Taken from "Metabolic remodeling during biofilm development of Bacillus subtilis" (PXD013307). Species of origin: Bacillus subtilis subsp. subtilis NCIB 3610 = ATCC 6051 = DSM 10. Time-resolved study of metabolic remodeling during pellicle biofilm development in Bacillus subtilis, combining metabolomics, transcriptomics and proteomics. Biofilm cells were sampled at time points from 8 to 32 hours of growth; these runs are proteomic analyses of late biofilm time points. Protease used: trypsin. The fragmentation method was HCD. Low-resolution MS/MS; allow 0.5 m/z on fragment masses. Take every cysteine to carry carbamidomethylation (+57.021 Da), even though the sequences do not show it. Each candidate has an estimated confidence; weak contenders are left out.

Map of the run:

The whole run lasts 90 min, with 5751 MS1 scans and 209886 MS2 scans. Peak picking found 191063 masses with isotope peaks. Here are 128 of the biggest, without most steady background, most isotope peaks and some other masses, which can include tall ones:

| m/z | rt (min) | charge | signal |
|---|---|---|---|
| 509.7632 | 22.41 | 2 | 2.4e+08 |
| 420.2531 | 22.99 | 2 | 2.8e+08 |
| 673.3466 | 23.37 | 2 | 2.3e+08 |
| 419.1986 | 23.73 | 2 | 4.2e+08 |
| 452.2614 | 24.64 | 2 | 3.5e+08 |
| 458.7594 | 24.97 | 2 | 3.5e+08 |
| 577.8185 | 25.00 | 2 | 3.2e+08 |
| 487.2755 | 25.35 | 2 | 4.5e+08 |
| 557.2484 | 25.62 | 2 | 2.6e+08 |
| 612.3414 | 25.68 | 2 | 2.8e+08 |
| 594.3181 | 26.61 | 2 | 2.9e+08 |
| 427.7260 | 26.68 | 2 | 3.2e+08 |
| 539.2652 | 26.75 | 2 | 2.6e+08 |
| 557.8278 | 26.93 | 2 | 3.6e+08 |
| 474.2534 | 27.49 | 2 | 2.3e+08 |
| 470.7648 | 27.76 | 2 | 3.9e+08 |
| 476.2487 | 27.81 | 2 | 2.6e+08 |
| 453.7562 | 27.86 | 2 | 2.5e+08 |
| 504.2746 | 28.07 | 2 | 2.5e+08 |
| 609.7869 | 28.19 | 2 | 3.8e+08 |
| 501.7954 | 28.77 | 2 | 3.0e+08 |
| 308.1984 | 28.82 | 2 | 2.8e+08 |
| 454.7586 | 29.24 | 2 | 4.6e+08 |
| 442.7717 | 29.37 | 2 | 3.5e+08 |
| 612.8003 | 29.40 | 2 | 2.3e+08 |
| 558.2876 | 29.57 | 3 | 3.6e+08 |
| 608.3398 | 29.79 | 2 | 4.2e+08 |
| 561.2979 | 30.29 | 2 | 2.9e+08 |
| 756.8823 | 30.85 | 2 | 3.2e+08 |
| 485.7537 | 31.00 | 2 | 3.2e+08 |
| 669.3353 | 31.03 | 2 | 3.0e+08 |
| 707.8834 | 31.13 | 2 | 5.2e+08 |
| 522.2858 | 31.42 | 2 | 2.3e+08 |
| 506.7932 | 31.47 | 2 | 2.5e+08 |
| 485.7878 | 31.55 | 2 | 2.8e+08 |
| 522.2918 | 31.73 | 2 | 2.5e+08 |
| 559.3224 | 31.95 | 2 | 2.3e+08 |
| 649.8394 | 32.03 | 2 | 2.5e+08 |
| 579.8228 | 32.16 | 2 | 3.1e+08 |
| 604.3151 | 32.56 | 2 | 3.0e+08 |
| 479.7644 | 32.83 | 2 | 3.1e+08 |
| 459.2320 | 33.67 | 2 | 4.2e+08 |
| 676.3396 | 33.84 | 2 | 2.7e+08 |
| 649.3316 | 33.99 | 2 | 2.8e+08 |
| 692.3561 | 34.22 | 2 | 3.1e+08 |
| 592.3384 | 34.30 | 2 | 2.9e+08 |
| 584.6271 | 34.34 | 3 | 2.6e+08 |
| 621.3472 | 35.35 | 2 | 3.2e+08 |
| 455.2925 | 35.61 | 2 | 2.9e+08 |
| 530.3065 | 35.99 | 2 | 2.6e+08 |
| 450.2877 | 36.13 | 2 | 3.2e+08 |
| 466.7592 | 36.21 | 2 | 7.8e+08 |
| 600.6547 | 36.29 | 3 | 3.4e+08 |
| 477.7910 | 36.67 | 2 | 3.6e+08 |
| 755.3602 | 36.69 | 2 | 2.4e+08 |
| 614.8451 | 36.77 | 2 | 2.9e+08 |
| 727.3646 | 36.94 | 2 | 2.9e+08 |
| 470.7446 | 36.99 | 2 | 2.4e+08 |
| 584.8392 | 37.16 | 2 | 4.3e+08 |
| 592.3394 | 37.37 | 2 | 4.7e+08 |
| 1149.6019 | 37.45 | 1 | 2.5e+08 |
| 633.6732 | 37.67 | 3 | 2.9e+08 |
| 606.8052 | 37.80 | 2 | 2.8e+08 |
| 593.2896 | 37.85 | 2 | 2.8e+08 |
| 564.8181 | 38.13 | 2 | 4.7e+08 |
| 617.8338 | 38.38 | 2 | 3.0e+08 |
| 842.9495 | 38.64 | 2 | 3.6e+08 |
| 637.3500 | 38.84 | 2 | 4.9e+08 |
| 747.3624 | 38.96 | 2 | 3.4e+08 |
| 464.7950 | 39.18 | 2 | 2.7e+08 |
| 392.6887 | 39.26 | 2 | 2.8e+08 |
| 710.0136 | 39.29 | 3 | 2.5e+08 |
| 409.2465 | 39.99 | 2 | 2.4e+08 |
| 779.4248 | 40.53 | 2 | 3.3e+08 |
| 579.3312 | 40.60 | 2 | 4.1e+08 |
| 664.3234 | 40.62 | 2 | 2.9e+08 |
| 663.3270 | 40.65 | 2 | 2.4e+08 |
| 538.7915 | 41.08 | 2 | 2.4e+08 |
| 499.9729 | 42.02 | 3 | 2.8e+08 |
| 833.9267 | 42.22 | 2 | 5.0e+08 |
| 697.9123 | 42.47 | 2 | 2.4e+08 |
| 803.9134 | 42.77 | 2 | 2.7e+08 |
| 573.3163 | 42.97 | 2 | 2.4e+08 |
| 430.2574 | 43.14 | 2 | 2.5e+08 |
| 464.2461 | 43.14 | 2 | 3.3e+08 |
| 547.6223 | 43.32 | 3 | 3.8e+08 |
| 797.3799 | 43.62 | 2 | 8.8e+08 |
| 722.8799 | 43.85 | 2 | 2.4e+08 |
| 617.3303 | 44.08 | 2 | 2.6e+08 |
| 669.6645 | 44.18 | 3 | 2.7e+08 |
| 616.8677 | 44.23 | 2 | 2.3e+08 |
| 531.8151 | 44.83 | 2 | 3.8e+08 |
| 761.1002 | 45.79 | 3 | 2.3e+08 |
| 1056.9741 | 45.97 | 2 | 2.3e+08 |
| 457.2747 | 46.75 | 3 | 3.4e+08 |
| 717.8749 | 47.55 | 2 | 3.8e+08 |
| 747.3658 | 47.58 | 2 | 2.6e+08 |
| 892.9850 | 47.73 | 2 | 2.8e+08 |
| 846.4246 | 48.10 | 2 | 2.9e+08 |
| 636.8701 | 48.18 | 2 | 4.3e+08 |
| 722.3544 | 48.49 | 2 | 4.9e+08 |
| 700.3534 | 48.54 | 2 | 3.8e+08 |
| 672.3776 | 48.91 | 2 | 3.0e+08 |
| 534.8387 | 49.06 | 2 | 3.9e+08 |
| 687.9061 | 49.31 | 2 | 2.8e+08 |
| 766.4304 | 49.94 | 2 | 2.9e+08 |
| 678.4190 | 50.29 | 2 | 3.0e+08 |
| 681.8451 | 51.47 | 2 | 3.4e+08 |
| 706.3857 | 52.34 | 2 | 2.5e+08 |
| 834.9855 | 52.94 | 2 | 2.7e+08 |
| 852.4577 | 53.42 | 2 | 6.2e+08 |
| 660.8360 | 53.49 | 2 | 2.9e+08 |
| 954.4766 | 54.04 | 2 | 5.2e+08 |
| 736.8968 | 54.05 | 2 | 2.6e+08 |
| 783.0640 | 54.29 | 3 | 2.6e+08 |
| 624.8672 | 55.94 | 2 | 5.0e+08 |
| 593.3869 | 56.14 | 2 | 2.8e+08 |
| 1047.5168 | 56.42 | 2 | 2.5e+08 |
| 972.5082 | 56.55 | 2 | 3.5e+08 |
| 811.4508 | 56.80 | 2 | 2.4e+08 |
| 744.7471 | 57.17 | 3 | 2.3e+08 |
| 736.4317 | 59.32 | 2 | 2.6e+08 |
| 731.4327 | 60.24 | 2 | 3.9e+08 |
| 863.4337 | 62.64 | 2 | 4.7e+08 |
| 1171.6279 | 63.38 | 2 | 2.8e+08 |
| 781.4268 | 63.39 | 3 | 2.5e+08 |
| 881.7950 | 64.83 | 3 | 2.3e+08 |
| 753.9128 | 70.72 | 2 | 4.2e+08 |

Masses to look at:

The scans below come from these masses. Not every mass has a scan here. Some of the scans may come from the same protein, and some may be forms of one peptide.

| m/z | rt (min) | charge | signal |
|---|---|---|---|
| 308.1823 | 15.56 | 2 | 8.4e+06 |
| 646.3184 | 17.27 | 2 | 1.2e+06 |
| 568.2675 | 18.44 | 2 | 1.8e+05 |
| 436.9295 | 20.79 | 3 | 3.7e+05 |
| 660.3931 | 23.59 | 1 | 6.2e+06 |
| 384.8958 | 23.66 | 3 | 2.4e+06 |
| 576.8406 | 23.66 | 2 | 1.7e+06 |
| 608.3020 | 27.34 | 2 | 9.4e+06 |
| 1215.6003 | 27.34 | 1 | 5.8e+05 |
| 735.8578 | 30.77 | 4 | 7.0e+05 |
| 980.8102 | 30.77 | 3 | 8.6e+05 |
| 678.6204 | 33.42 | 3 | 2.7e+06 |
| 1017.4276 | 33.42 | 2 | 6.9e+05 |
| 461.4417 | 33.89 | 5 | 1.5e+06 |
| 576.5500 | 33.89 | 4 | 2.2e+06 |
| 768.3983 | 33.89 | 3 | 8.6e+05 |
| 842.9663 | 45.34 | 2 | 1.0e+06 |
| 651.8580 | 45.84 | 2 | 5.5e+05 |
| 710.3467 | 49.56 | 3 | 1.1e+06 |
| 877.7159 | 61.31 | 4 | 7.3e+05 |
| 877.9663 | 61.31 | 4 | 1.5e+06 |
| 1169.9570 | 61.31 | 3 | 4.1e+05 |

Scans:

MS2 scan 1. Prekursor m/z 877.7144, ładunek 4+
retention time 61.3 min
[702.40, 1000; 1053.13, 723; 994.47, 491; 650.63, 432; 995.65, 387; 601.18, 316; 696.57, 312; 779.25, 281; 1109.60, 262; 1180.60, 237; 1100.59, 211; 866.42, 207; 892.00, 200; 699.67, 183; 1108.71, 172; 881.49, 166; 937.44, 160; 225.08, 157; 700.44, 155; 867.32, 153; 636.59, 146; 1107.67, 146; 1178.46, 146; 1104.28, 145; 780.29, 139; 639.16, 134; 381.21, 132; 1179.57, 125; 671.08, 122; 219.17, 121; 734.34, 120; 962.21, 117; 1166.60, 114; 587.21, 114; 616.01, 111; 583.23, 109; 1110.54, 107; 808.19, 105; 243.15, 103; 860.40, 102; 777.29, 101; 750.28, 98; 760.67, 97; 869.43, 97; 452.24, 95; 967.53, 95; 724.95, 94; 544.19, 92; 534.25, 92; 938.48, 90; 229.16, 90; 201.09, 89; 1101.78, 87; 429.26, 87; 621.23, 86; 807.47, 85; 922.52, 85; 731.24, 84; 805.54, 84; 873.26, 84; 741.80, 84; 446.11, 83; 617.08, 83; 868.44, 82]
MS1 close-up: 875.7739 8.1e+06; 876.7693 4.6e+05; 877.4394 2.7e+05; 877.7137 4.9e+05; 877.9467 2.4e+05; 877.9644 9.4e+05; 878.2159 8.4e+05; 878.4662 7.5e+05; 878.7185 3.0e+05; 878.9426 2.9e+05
Possible identities:
1) HSPLVHSITNNVVTNFTANGLLALGASPVMAYAK, very high, 99%
Peak annotations: 702.40 -> b_20 3+, 994.47 -> y_10, 650.63 -> b_12 2+, 995.65 -> y_10 13C, 601.18 -> b_11 2+, 779.25 -> y_7, 866.42 -> y_8, 937.44 -> y_9, 225.08 -> b_2, 1107.67 -> y_11, 1178.46 -> y_12, 780.29 -> y_7 13C, 381.21 -> y_3, 1179.57 -> y_12 13C, 583.23 -> y_5, 452.24 -> y_4, 534.25 -> b_5, 938.48 -> y_9 13C, 201.09 -> y_2-NH3, 807.47 -> b_15 2+, 922.52 -> b_17-H2O 2+, 873.26 -> precursor-H2O 4+

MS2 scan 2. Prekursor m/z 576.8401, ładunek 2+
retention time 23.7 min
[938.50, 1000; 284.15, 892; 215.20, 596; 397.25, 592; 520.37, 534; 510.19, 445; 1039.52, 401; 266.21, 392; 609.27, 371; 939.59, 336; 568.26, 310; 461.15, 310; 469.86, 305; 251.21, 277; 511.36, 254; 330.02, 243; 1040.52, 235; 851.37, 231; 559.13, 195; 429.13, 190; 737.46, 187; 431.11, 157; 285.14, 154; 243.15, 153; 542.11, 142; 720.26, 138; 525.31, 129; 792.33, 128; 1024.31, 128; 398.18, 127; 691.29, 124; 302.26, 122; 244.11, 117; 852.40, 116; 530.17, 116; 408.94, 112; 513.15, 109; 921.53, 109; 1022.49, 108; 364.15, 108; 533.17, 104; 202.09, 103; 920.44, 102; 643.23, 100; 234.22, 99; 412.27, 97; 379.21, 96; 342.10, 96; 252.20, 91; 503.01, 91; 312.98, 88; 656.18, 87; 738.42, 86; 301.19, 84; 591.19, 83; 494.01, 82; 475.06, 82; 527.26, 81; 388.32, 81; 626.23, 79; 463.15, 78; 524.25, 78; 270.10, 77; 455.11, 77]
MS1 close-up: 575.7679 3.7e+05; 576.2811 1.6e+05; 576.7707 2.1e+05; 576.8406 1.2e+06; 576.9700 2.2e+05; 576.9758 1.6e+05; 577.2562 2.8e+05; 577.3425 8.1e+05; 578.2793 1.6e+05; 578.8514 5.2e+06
Possible identities:
1) ITSNQVILHK, very high, 99%
Peak annotations: 938.50 -> y_8, 284.15 -> y_2, 215.20 -> b_2, 397.25 -> y_3, 520.37 -> y_9 2+, 510.19 -> y_4, 1039.52 -> y_9, 266.21 -> y_2-H2O, 609.27 -> y_5, 939.59 -> y_8 13C, 568.26 -> precursor-H2O 2+, 469.86 -> y_8 2+, 1040.52 -> y_9 13C, 851.37 -> y_7 or b_8-H2O, 737.46 -> y_6, 302.26 -> b_3, 1022.49 -> y_9-NH3, 643.23 -> b_6, 379.21 -> y_3-H2O, 527.26 -> b_5-NH3, 626.23 -> b_6-NH3

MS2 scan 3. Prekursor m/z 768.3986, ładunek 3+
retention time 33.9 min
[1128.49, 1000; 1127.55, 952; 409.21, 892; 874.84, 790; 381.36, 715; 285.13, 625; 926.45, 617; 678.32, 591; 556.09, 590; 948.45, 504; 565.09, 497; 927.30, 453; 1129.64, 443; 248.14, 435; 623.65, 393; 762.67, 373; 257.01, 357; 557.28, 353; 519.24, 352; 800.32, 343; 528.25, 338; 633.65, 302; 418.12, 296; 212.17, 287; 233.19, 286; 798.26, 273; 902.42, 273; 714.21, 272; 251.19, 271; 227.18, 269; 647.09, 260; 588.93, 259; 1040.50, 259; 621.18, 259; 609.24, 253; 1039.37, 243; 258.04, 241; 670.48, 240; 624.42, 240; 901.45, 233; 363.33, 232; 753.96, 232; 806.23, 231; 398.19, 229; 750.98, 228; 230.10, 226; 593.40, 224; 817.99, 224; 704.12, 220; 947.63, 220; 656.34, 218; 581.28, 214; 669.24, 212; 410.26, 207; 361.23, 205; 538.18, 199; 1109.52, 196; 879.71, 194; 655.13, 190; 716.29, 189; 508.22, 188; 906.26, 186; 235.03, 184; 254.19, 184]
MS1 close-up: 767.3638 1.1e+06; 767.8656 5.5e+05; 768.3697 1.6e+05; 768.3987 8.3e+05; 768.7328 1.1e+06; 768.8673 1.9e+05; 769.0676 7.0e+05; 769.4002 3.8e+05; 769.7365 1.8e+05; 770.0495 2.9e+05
Possible identities:
1) ASIHFIEAGIHPETSGHTGLTK, very high, 99%
Peak annotations: 1127.55 -> y_11, 409.21 -> b_4, 874.84 -> y_17 2+, 926.45 -> b_9, 678.32 -> y_19 3+, 948.45 -> y_18 2+, 927.30 -> b_9 13C, 248.14 -> y_2, 762.67 -> precursor-H2O 3+, 519.24 -> y_5, 800.32 -> y_8, 418.12 -> y_4, 798.26 -> b_7, 588.93 -> b_11 2+, 1039.37 -> b_10, 901.45 -> y_9, 230.10 -> y_2-H2O, 817.99 -> y_16 2+, 656.34 -> y_6, 669.24 -> b_6, 410.26 -> b_4 13C, 361.23 -> y_3, 538.18 -> b_5-H2O, 1109.52 -> y_11-H2O, 254.19 -> b_3-H2O

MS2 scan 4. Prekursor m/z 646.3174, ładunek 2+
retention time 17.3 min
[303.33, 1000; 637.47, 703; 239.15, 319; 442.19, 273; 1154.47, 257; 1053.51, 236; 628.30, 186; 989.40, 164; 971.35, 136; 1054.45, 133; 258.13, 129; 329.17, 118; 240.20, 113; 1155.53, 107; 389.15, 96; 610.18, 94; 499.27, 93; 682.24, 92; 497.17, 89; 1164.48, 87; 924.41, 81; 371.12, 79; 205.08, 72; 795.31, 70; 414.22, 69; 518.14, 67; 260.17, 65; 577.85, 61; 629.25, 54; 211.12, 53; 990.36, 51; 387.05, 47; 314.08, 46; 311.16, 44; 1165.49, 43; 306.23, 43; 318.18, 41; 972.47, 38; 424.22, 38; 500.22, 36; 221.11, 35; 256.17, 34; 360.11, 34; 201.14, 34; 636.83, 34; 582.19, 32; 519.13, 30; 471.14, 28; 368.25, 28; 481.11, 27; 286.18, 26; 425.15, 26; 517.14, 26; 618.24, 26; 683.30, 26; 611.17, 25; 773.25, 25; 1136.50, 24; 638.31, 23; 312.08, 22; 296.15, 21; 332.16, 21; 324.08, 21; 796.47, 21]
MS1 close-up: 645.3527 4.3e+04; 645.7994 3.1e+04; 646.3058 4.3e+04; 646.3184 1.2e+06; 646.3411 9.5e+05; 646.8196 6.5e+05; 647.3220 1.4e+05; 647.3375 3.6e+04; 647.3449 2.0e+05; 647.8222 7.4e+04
Possible identities:
1) HTEEIYTDKR, very high, 99%
Peak annotations: 303.33 -> y_2, 637.47 -> precursor-H2O 2+, 239.15 -> b_2, 1154.47 -> y_9, 1053.51 -> y_8, 989.40 -> b_8, 971.35 -> b_8-H2O, 1054.45 -> y_8 13C, 1155.53 -> y_9 13C, 389.15 -> y_6-H2O 2+, 610.18 -> b_5, 682.24 -> y_5, 497.17 -> b_4, 924.41 -> y_7, 795.31 -> y_6, 577.85 -> y_9 2+, 211.12 -> a_2, 990.36 -> b_8 13C, 972.47 -> b_8-H2O 13C, 221.11 -> b_2-H2O, 368.25 -> b_3, 286.18 -> y_2-NH3, 683.30 -> y_5 13C, 611.17 -> b_5 13C, 773.25 -> b_6, 1136.50 -> y_9-H2O, 796.47 -> y_6 13C

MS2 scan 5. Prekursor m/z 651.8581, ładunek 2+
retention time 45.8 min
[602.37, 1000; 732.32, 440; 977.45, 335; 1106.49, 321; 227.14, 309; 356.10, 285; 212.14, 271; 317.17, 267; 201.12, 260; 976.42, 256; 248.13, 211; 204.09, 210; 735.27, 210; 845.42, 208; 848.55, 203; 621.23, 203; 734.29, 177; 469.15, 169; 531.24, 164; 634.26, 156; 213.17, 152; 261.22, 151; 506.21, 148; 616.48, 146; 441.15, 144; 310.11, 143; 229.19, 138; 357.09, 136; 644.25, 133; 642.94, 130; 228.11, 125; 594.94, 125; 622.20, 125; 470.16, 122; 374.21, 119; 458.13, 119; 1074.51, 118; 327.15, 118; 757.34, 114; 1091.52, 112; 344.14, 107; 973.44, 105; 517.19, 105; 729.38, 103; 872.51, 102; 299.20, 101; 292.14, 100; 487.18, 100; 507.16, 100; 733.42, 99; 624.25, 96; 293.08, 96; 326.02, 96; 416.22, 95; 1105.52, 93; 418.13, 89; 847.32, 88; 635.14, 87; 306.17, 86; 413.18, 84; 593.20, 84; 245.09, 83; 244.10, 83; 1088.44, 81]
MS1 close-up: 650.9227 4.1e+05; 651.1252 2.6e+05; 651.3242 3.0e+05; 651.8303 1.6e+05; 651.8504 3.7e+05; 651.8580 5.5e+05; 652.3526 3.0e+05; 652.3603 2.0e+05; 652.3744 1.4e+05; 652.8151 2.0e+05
Possible identities:
1) GPGSFQIELLNK, high, 90%
Peak annotations: 212.14 -> b_3, 261.22 -> y_2, 616.48 -> y_5, 642.94 -> precursor-H2O 2+, 374.21 -> y_3, 1091.52 -> y_9, 729.38 -> y_6, 299.20 -> b_4, 487.18 -> y_4

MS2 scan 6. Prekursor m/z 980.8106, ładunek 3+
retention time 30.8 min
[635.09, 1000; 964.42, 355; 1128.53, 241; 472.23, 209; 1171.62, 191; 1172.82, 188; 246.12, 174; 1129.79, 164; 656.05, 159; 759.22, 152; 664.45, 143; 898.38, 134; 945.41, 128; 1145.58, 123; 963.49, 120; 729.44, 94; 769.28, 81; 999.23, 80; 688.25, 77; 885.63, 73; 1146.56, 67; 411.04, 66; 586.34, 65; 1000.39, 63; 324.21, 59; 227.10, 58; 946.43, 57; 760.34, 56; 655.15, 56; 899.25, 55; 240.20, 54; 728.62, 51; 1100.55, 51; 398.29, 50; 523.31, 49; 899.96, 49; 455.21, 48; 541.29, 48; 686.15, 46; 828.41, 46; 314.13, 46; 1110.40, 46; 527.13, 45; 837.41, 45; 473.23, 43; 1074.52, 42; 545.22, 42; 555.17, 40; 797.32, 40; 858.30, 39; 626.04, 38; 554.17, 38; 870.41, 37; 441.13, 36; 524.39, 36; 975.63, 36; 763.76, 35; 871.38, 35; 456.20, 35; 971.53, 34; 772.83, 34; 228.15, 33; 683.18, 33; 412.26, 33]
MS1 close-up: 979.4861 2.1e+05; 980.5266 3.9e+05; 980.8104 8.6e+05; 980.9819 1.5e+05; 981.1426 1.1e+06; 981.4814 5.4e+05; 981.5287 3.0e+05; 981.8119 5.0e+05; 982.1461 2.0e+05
Possible identities:
1) AGLREELETEKAESEPPESVASEPEAR, very high, 99%
Peak annotations: 635.09 -> y_12 2+, 1128.53 -> b_10, 472.23 -> y_4, 1171.62 -> y_11, 246.12 -> y_2, 759.22 -> y_7, 664.45 -> b_12 2+, 898.38 -> b_8, 945.41 -> y_9, 769.28 -> b_7, 688.25 -> y_6, 946.43 -> y_9 13C, 760.34 -> y_7 13C, 899.25 -> b_8 13C, 398.29 -> b_4, 527.13 -> b_5, 1074.52 -> y_10, 858.30 -> y_8, 870.41 -> a_8

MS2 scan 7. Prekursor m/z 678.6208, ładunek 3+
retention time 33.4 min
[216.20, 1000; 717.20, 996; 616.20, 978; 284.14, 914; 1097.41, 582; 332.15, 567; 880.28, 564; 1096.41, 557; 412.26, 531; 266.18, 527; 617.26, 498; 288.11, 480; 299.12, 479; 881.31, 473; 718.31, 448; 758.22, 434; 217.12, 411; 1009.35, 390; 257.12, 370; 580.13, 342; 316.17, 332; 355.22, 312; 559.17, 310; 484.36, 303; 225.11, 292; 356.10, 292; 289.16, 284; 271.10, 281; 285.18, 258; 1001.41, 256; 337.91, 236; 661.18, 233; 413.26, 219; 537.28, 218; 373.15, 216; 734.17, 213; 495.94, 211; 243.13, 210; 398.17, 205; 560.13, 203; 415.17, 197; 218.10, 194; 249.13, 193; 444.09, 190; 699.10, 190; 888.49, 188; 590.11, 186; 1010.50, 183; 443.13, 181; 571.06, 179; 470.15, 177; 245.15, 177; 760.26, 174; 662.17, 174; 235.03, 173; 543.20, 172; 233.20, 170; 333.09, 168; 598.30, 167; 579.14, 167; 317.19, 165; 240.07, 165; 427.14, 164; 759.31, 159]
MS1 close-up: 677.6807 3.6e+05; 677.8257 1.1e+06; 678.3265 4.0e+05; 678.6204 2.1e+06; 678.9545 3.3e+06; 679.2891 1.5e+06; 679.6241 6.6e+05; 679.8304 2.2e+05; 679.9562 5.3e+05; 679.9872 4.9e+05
Possible identities:
1) WEGACGNYSEYTGFGAHK, very high, 99%
Peak annotations: 717.20 -> y_7, 616.20 -> y_6, 284.14 -> y_2, 880.28 -> y_8, 1096.41 -> y_10, 412.26 -> y_4, 617.26 -> y_6 13C, 288.11 -> a_2, 718.31 -> y_7 13C, 1009.35 -> y_9, 316.17 -> b_2, 355.22 -> y_3, 559.17 -> y_5, 661.18 -> b_6, 373.15 -> b_3, 444.09 -> b_4, 1010.50 -> y_9 13C, 598.30 -> y_6-H2O

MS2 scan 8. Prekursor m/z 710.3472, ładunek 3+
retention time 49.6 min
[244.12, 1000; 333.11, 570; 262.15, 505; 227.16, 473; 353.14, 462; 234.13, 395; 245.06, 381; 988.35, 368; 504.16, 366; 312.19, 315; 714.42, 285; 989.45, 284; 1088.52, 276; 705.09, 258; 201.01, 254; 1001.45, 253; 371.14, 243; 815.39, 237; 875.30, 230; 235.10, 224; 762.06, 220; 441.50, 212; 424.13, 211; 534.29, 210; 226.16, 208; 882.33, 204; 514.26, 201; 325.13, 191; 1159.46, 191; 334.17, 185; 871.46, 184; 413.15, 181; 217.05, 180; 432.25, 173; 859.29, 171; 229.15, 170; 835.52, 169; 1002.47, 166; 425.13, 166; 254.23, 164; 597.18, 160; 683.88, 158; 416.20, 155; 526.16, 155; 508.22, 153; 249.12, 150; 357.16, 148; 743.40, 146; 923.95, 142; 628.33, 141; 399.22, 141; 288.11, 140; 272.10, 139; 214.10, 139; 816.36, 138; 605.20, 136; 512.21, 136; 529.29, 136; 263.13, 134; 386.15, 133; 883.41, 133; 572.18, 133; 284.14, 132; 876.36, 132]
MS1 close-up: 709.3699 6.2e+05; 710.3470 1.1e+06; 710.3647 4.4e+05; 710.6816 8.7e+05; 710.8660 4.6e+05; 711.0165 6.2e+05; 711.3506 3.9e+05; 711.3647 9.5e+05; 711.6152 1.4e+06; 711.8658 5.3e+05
Possible identities:
1) EDGSAELTHCFPVDITIPK, high, 90%
Peak annotations: 244.12 -> y_2, 227.16 -> b_2-H2O or y_2-NH3, 714.42 -> y_12 2+, 371.14 -> b_4-H2O, 226.16 -> y_2-H2O, 882.33 -> y_8, 217.05 -> a_2, 835.52 -> y_14 2+, 357.16 -> y_3, 883.41 -> y_8 13C, 284.14 -> b_3-H2O

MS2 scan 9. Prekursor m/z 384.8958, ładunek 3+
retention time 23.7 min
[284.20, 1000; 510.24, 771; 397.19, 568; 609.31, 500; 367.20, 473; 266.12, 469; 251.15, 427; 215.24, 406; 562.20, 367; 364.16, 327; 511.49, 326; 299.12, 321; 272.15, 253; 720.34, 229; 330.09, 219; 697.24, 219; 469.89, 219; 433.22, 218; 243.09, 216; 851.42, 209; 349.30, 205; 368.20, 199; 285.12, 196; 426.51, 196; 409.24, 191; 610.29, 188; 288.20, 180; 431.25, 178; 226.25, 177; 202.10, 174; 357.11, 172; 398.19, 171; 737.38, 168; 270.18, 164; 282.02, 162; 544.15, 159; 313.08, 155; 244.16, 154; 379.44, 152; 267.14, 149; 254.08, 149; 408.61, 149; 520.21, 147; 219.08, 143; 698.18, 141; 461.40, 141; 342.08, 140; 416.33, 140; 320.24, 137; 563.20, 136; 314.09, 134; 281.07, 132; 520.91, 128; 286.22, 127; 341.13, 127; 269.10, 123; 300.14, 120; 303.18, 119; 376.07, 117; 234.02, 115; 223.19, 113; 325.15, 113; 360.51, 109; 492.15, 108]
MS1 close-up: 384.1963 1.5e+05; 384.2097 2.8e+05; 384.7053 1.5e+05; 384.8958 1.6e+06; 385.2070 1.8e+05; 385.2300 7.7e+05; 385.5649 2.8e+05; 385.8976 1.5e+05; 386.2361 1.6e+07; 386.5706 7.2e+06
The same neutral mass as scan 2, at another charge and at about the same time. Recurring here: scan 2's y_2, y_3, y_4, y_5, y_6, y_8 2+ and y_9 2+.
Possible identities:
1) ITSNQVILHK, very high, 99%
Peak annotations: 284.20 -> y_2, 510.24 -> y_4, 397.19 -> y_3, 609.31 -> y_5, 266.12 -> y_2-H2O, 469.89 -> y_8 2+, 851.42 -> y_7, 610.29 -> y_5 13C, 737.38 -> y_6, 544.15 -> b_5, 520.21 -> y_9 2+

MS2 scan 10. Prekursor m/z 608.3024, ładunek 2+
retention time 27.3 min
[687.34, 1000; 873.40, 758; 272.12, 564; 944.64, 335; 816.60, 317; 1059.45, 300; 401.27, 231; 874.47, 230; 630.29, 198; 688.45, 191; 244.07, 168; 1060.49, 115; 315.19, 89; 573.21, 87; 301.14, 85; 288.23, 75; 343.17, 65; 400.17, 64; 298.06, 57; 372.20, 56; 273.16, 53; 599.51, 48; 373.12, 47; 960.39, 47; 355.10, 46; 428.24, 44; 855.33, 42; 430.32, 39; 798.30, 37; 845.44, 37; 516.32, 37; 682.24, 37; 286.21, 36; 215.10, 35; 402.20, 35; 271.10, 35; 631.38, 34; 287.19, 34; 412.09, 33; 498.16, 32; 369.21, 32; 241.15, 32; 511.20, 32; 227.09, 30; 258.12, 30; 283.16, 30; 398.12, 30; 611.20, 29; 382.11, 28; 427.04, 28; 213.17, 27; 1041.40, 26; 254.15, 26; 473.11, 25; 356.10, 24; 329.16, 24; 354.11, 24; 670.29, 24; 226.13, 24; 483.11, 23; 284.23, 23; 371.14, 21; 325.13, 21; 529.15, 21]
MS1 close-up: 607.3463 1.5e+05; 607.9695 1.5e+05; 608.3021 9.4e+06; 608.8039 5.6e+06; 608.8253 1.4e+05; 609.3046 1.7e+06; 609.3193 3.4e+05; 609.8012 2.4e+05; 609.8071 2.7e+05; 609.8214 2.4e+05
Possible identities:
1) GVDAGEGGGDIIR, very high, 99%
Peak annotations: 687.34 -> y_7, 873.40 -> y_9, 272.12 -> b_3, 944.64 -> y_10, 816.60 -> y_8, 1059.45 -> y_11, 401.27 -> y_3, 874.47 -> y_9 13C, 630.29 -> y_6, 688.45 -> y_7 13C, 244.07 -> a_3, 1060.49 -> y_11 13C, 315.19 -> a_4, 573.21 -> y_5, 288.23 -> y_2, 343.17 -> b_4, 400.17 -> b_5, 372.20 -> a_5, 855.33 -> y_9-H2O, 516.32 -> y_4, 682.24 -> b_9-H2O, 402.20 -> y_3 13C, 631.38 -> y_6 13C, 511.20 -> b_6-H2O, 382.11 -> b_5-H2O, 254.15 -> b_3-H2O, 325.13 -> b_4-H2O, 529.15 -> b_6

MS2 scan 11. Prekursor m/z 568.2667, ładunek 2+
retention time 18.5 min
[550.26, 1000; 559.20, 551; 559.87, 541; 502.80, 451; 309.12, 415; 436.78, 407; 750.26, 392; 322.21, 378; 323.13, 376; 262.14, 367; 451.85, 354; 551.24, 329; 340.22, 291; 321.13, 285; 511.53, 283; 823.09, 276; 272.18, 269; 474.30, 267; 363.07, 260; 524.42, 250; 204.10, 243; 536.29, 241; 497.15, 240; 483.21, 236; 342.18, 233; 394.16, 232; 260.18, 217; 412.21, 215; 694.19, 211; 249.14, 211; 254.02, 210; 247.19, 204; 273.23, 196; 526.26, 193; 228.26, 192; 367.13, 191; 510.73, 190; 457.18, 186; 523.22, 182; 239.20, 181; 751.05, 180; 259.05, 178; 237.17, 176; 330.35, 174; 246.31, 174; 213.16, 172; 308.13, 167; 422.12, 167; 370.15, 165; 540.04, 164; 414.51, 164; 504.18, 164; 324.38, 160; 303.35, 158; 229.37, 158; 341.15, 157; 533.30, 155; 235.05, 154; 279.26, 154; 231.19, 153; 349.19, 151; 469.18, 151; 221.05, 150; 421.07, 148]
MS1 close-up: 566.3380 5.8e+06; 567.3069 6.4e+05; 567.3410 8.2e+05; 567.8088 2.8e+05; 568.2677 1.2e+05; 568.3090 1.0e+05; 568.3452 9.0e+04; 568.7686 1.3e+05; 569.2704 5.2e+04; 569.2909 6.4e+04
Relative to scan 4, the neutral mass is about 156.10 Da lighter. Recurring here: that scan's b_2 and b_4. Shifted by that mass: scan 4's y_5 to 526.26 (y_4 here).
Possible identities:
1) HTEEIYTDK, high, 90%
Peak annotations: 559.20 -> precursor-H2O 2+, 262.14 -> y_2, 340.22 -> a_3, 363.07 -> y_3, 497.15 -> b_4, 526.26 -> y_4, 239.20 -> b_2, 221.05 -> b_2-H2O

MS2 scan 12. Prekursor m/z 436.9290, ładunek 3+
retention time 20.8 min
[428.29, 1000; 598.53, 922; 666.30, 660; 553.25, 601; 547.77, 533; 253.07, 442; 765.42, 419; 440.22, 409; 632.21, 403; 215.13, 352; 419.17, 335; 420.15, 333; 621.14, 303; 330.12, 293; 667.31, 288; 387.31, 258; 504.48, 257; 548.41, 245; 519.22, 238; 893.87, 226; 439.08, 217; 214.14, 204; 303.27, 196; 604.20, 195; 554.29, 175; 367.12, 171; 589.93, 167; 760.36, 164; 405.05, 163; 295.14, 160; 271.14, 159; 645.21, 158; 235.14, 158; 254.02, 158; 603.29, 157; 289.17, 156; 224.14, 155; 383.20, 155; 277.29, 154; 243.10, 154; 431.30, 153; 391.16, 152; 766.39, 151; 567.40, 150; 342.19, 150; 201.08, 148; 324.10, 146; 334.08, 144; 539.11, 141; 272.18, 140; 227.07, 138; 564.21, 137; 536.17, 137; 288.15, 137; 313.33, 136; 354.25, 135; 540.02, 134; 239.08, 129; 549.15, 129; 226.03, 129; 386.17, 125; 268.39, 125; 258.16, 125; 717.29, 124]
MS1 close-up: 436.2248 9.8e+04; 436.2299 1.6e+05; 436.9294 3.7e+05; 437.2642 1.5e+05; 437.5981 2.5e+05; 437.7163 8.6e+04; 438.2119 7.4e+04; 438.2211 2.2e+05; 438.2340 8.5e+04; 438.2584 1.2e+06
Relative to scan 2, the neutral mass is about 156.10 Da heavier. Recurring here: scan 2's b_2. Moved by the same mass, divided by the ion's charge: that scan's y_2 to 440.22 (y_3 here), y_3 to 553.25 (y_4 here), y_4 to 666.30 (y_5 here), y_5 to 765.42 (y_6 here), y_8 2+ to 547.77 (y_9 2+ here).
Possible identities:
1) ITSNQVILHKR, very high, 99%
Peak annotations: 598.53 -> y_10 2+, 666.30 -> y_5, 553.25 -> y_4, 547.77 -> y_9 2+, 765.42 -> y_6, 440.22 -> y_3, 215.13 -> b_2, 667.31 -> y_5 13C, 504.48 -> y_8 2+, 303.27 -> y_2, 554.29 -> y_4 13C, 383.20 -> y_6 2+, 277.29 -> y_4 2+, 766.39 -> y_6 13C

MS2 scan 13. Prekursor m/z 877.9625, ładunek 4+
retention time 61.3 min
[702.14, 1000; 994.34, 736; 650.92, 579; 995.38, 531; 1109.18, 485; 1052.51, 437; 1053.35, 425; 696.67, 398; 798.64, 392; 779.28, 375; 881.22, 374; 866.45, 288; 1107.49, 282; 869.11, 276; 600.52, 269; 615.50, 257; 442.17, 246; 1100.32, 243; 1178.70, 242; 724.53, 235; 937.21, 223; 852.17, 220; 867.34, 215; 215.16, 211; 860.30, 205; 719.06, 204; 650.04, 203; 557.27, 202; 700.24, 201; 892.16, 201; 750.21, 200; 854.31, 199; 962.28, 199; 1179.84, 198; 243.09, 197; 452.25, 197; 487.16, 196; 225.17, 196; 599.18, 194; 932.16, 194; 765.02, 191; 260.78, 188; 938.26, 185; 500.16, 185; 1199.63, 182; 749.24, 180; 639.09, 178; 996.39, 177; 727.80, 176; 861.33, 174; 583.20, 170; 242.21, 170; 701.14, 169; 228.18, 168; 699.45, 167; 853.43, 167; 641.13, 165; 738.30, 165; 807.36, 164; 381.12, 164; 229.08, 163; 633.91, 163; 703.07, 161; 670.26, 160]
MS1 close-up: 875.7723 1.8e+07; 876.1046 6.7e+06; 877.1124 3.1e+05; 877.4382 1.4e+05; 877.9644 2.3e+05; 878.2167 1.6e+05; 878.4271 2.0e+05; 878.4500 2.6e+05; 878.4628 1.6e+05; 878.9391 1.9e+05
Relative to scan 1, the neutral mass is about 0.99 Da heavier. Recurring here: scan 1's y_3, y_4, y_5, y_7, y_8, y_10, y_11 and y_12.
Possible identities:
1) HSPLVHSITNNVVTNFTAN[+0.9840]GLLALGASPVMAYAK, low, 55%
2) HSPLVHSITN[+0.9840]NVVTNFTANGLLALGASPVMAYAK, very low, 10%
3) HSPLVHSITNNVVTNFTANGLLALGASPVMAYAK isolated at M+1, very low, 10%
4) HSPLVHSITNN[+0.9840]VVTNFTANGLLALGASPVMAYAK, very low, 10%
Peak annotations (first sequence): 994.34 -> y_10, 995.38 -> y_10 13C, 1109.18 -> b_21 2+, 779.28 -> y_7, 881.22 -> b_16 2+, 866.45 -> y_8, 1107.49 -> y_11, 1178.70 -> y_12, 750.21 -> b_14 2+, 1179.84 -> y_12 13C, 452.25 -> y_4, 225.17 -> b_2, 583.20 -> y_5, 853.43 -> b_8-H2O, 807.36 -> b_15 2+, 381.12 -> y_3

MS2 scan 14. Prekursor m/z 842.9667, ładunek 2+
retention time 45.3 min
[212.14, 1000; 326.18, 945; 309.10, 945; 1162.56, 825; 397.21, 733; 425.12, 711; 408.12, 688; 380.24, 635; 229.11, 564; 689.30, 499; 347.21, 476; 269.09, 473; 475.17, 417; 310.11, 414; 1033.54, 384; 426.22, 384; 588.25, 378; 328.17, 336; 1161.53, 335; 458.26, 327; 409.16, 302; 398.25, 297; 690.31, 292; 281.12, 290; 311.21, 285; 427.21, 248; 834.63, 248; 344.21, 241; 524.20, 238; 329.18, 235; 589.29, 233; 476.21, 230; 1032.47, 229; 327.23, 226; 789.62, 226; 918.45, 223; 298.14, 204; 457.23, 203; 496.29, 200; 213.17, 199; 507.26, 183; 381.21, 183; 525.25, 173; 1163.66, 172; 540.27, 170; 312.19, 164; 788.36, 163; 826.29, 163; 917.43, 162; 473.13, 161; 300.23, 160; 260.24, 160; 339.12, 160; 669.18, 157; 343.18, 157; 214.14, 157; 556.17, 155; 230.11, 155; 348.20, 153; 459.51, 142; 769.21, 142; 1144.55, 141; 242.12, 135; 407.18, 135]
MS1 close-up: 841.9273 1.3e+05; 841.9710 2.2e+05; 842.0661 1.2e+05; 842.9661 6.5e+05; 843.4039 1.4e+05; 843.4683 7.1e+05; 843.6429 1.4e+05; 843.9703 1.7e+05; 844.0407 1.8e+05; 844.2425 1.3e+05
Possible identities: no confident match

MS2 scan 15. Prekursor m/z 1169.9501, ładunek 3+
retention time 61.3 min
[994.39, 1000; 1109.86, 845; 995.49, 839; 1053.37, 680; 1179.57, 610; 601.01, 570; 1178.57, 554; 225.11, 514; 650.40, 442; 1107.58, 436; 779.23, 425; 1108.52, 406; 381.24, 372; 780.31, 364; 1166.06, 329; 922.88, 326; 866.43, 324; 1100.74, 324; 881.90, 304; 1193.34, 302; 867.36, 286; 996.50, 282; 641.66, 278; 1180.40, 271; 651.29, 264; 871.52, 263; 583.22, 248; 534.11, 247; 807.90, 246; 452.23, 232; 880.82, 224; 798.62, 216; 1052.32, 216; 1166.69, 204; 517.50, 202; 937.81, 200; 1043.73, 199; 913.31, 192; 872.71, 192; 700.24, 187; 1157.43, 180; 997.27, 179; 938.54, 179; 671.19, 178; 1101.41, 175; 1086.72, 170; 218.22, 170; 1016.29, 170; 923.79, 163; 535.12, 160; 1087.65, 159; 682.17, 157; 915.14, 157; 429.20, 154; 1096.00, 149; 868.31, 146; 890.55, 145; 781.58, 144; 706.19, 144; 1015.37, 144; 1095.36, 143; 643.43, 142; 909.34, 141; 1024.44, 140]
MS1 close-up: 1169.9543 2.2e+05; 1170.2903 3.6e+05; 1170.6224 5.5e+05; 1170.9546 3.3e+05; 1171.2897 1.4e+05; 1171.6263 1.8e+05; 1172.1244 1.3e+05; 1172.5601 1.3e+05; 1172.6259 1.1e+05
Same neutral mass as scan 1, at another charge and at about the same time. The peaks in common include scan 1's y_3, y_4, y_5, y_7, y_8, y_10, y_11 and y_12.
Possible identities:
1) HSPLVHSITNNVVTNFTANGLLALGASPVMAYAK, very high, 99%
Peak annotations: 994.39 -> y_10, 601.01 -> b_11 2+, 1178.57 -> y_12, 225.11 -> b_2, 650.40 -> b_12 2+, 1107.58 -> y_11, 779.23 -> y_7, 381.24 -> y_3, 1166.06 -> b_22 2+, 866.43 -> y_8, 871.52 -> b_8, 583.22 -> y_5, 452.23 -> y_4, 218.22 -> y_2 or b_4 2+

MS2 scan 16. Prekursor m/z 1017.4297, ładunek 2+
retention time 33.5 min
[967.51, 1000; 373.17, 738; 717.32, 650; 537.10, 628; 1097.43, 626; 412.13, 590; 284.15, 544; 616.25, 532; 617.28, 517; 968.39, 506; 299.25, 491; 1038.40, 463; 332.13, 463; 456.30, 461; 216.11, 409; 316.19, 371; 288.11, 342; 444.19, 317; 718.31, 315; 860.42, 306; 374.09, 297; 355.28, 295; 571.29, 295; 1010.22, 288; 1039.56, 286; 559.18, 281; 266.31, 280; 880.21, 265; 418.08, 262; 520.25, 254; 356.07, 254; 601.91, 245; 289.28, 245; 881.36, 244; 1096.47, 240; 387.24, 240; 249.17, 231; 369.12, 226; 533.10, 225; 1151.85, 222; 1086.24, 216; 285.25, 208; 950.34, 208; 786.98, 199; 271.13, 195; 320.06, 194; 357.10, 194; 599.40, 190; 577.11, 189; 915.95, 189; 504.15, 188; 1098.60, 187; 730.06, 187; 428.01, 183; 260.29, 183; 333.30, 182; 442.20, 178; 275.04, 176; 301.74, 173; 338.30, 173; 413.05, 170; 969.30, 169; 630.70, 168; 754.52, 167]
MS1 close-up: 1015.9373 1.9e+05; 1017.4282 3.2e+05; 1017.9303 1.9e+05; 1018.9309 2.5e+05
The same neutral mass as scan 7, at another charge and at about the same time. Shared peaks include that scan's y_2, y_3, y_4, y_5, y_6, y_7, y_8 and y_10.
Possible identities:
1) WEGACGNYSEYTGFGAHK, very high, 98%
Peak annotations: 373.17 -> b_3, 717.32 -> y_7, 412.13 -> y_4, 284.15 -> y_2, 616.25 -> y_6, 316.19 -> b_2, 288.11 -> a_2, 444.19 -> b_4, 718.31 -> y_7 13C, 355.28 -> y_3, 559.18 -> y_5, 880.21 -> y_8, 1096.47 -> y_10, 413.05 -> y_4 13C

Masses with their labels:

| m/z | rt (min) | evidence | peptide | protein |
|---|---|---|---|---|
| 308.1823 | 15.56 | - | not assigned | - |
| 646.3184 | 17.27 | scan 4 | HTEEIYTDKR | spoVID |
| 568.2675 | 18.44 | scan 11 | HTEEIYTDK | spoVID |
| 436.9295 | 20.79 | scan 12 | ITSNQVILHKR | ppsE |
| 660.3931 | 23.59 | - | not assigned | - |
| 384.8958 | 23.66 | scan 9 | ITSNQVILHK | ppsE |
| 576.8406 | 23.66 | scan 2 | ITSNQVILHK | ppsE |
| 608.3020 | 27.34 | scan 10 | GVDAGEGGGDIIR | thiM |
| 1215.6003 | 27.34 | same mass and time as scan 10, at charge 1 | GVDAGEGGGDIIR | thiM |
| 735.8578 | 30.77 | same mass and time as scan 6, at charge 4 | AGLREELETEKAESEPPESVASEPEAR | spoVID |
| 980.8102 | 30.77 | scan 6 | AGLREELETEKAESEPPESVASEPEAR | spoVID |
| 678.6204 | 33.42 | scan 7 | WEGACGNYSEYTGFGAHK | ppsE |
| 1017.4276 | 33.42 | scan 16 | WEGACGNYSEYTGFGAHK | ppsE |
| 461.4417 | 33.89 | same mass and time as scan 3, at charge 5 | ASIHFIEAGIHPETSGHTGLTK | ppsE |
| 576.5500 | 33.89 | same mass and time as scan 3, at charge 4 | ASIHFIEAGIHPETSGHTGLTK | ppsE |
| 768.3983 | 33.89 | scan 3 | ASIHFIEAGIHPETSGHTGLTK | ppsE |
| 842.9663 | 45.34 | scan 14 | not assigned | - |
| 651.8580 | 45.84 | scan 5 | GPGSFQIELLNK | thiM |
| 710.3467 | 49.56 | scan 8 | EDGSAELTHCFPVDITIPK | spoVID |
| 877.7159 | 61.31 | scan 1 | HSPLVHSITNNVVTNFTANGLLALGASPVMAYAK | thiM |
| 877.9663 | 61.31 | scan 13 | HSPLVHSITNNVVTNFTAN[+0.9840]GLLALGASPVMAYAK (modification uncertain) | thiM |
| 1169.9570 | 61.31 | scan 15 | HSPLVHSITNNVVTNFTANGLLALGASPVMAYAK | thiM |

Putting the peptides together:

- Scans 1, 5, 10, 13 and 15: 3 peptides of Hydroxyethylthiazole kinase (thiM, P39593). These scans cover residues 16-49, 140-152 and 240-251 of its 272 residues.
- Scans 2, 3, 7, 9, 12 and 16: 4 peptides of Plipastatin synthase subunit E (ppsE, O31827). These scans cover residues 1208-1247 and 1269-1279 of its 1279 residues.
- Scans 4, 6, 8 and 11: 4 peptides of Stage VI sporulation protein D (spoVID, P37963). These scans cover residues 63-72, 81-99 and 199-225 of its 575 residues.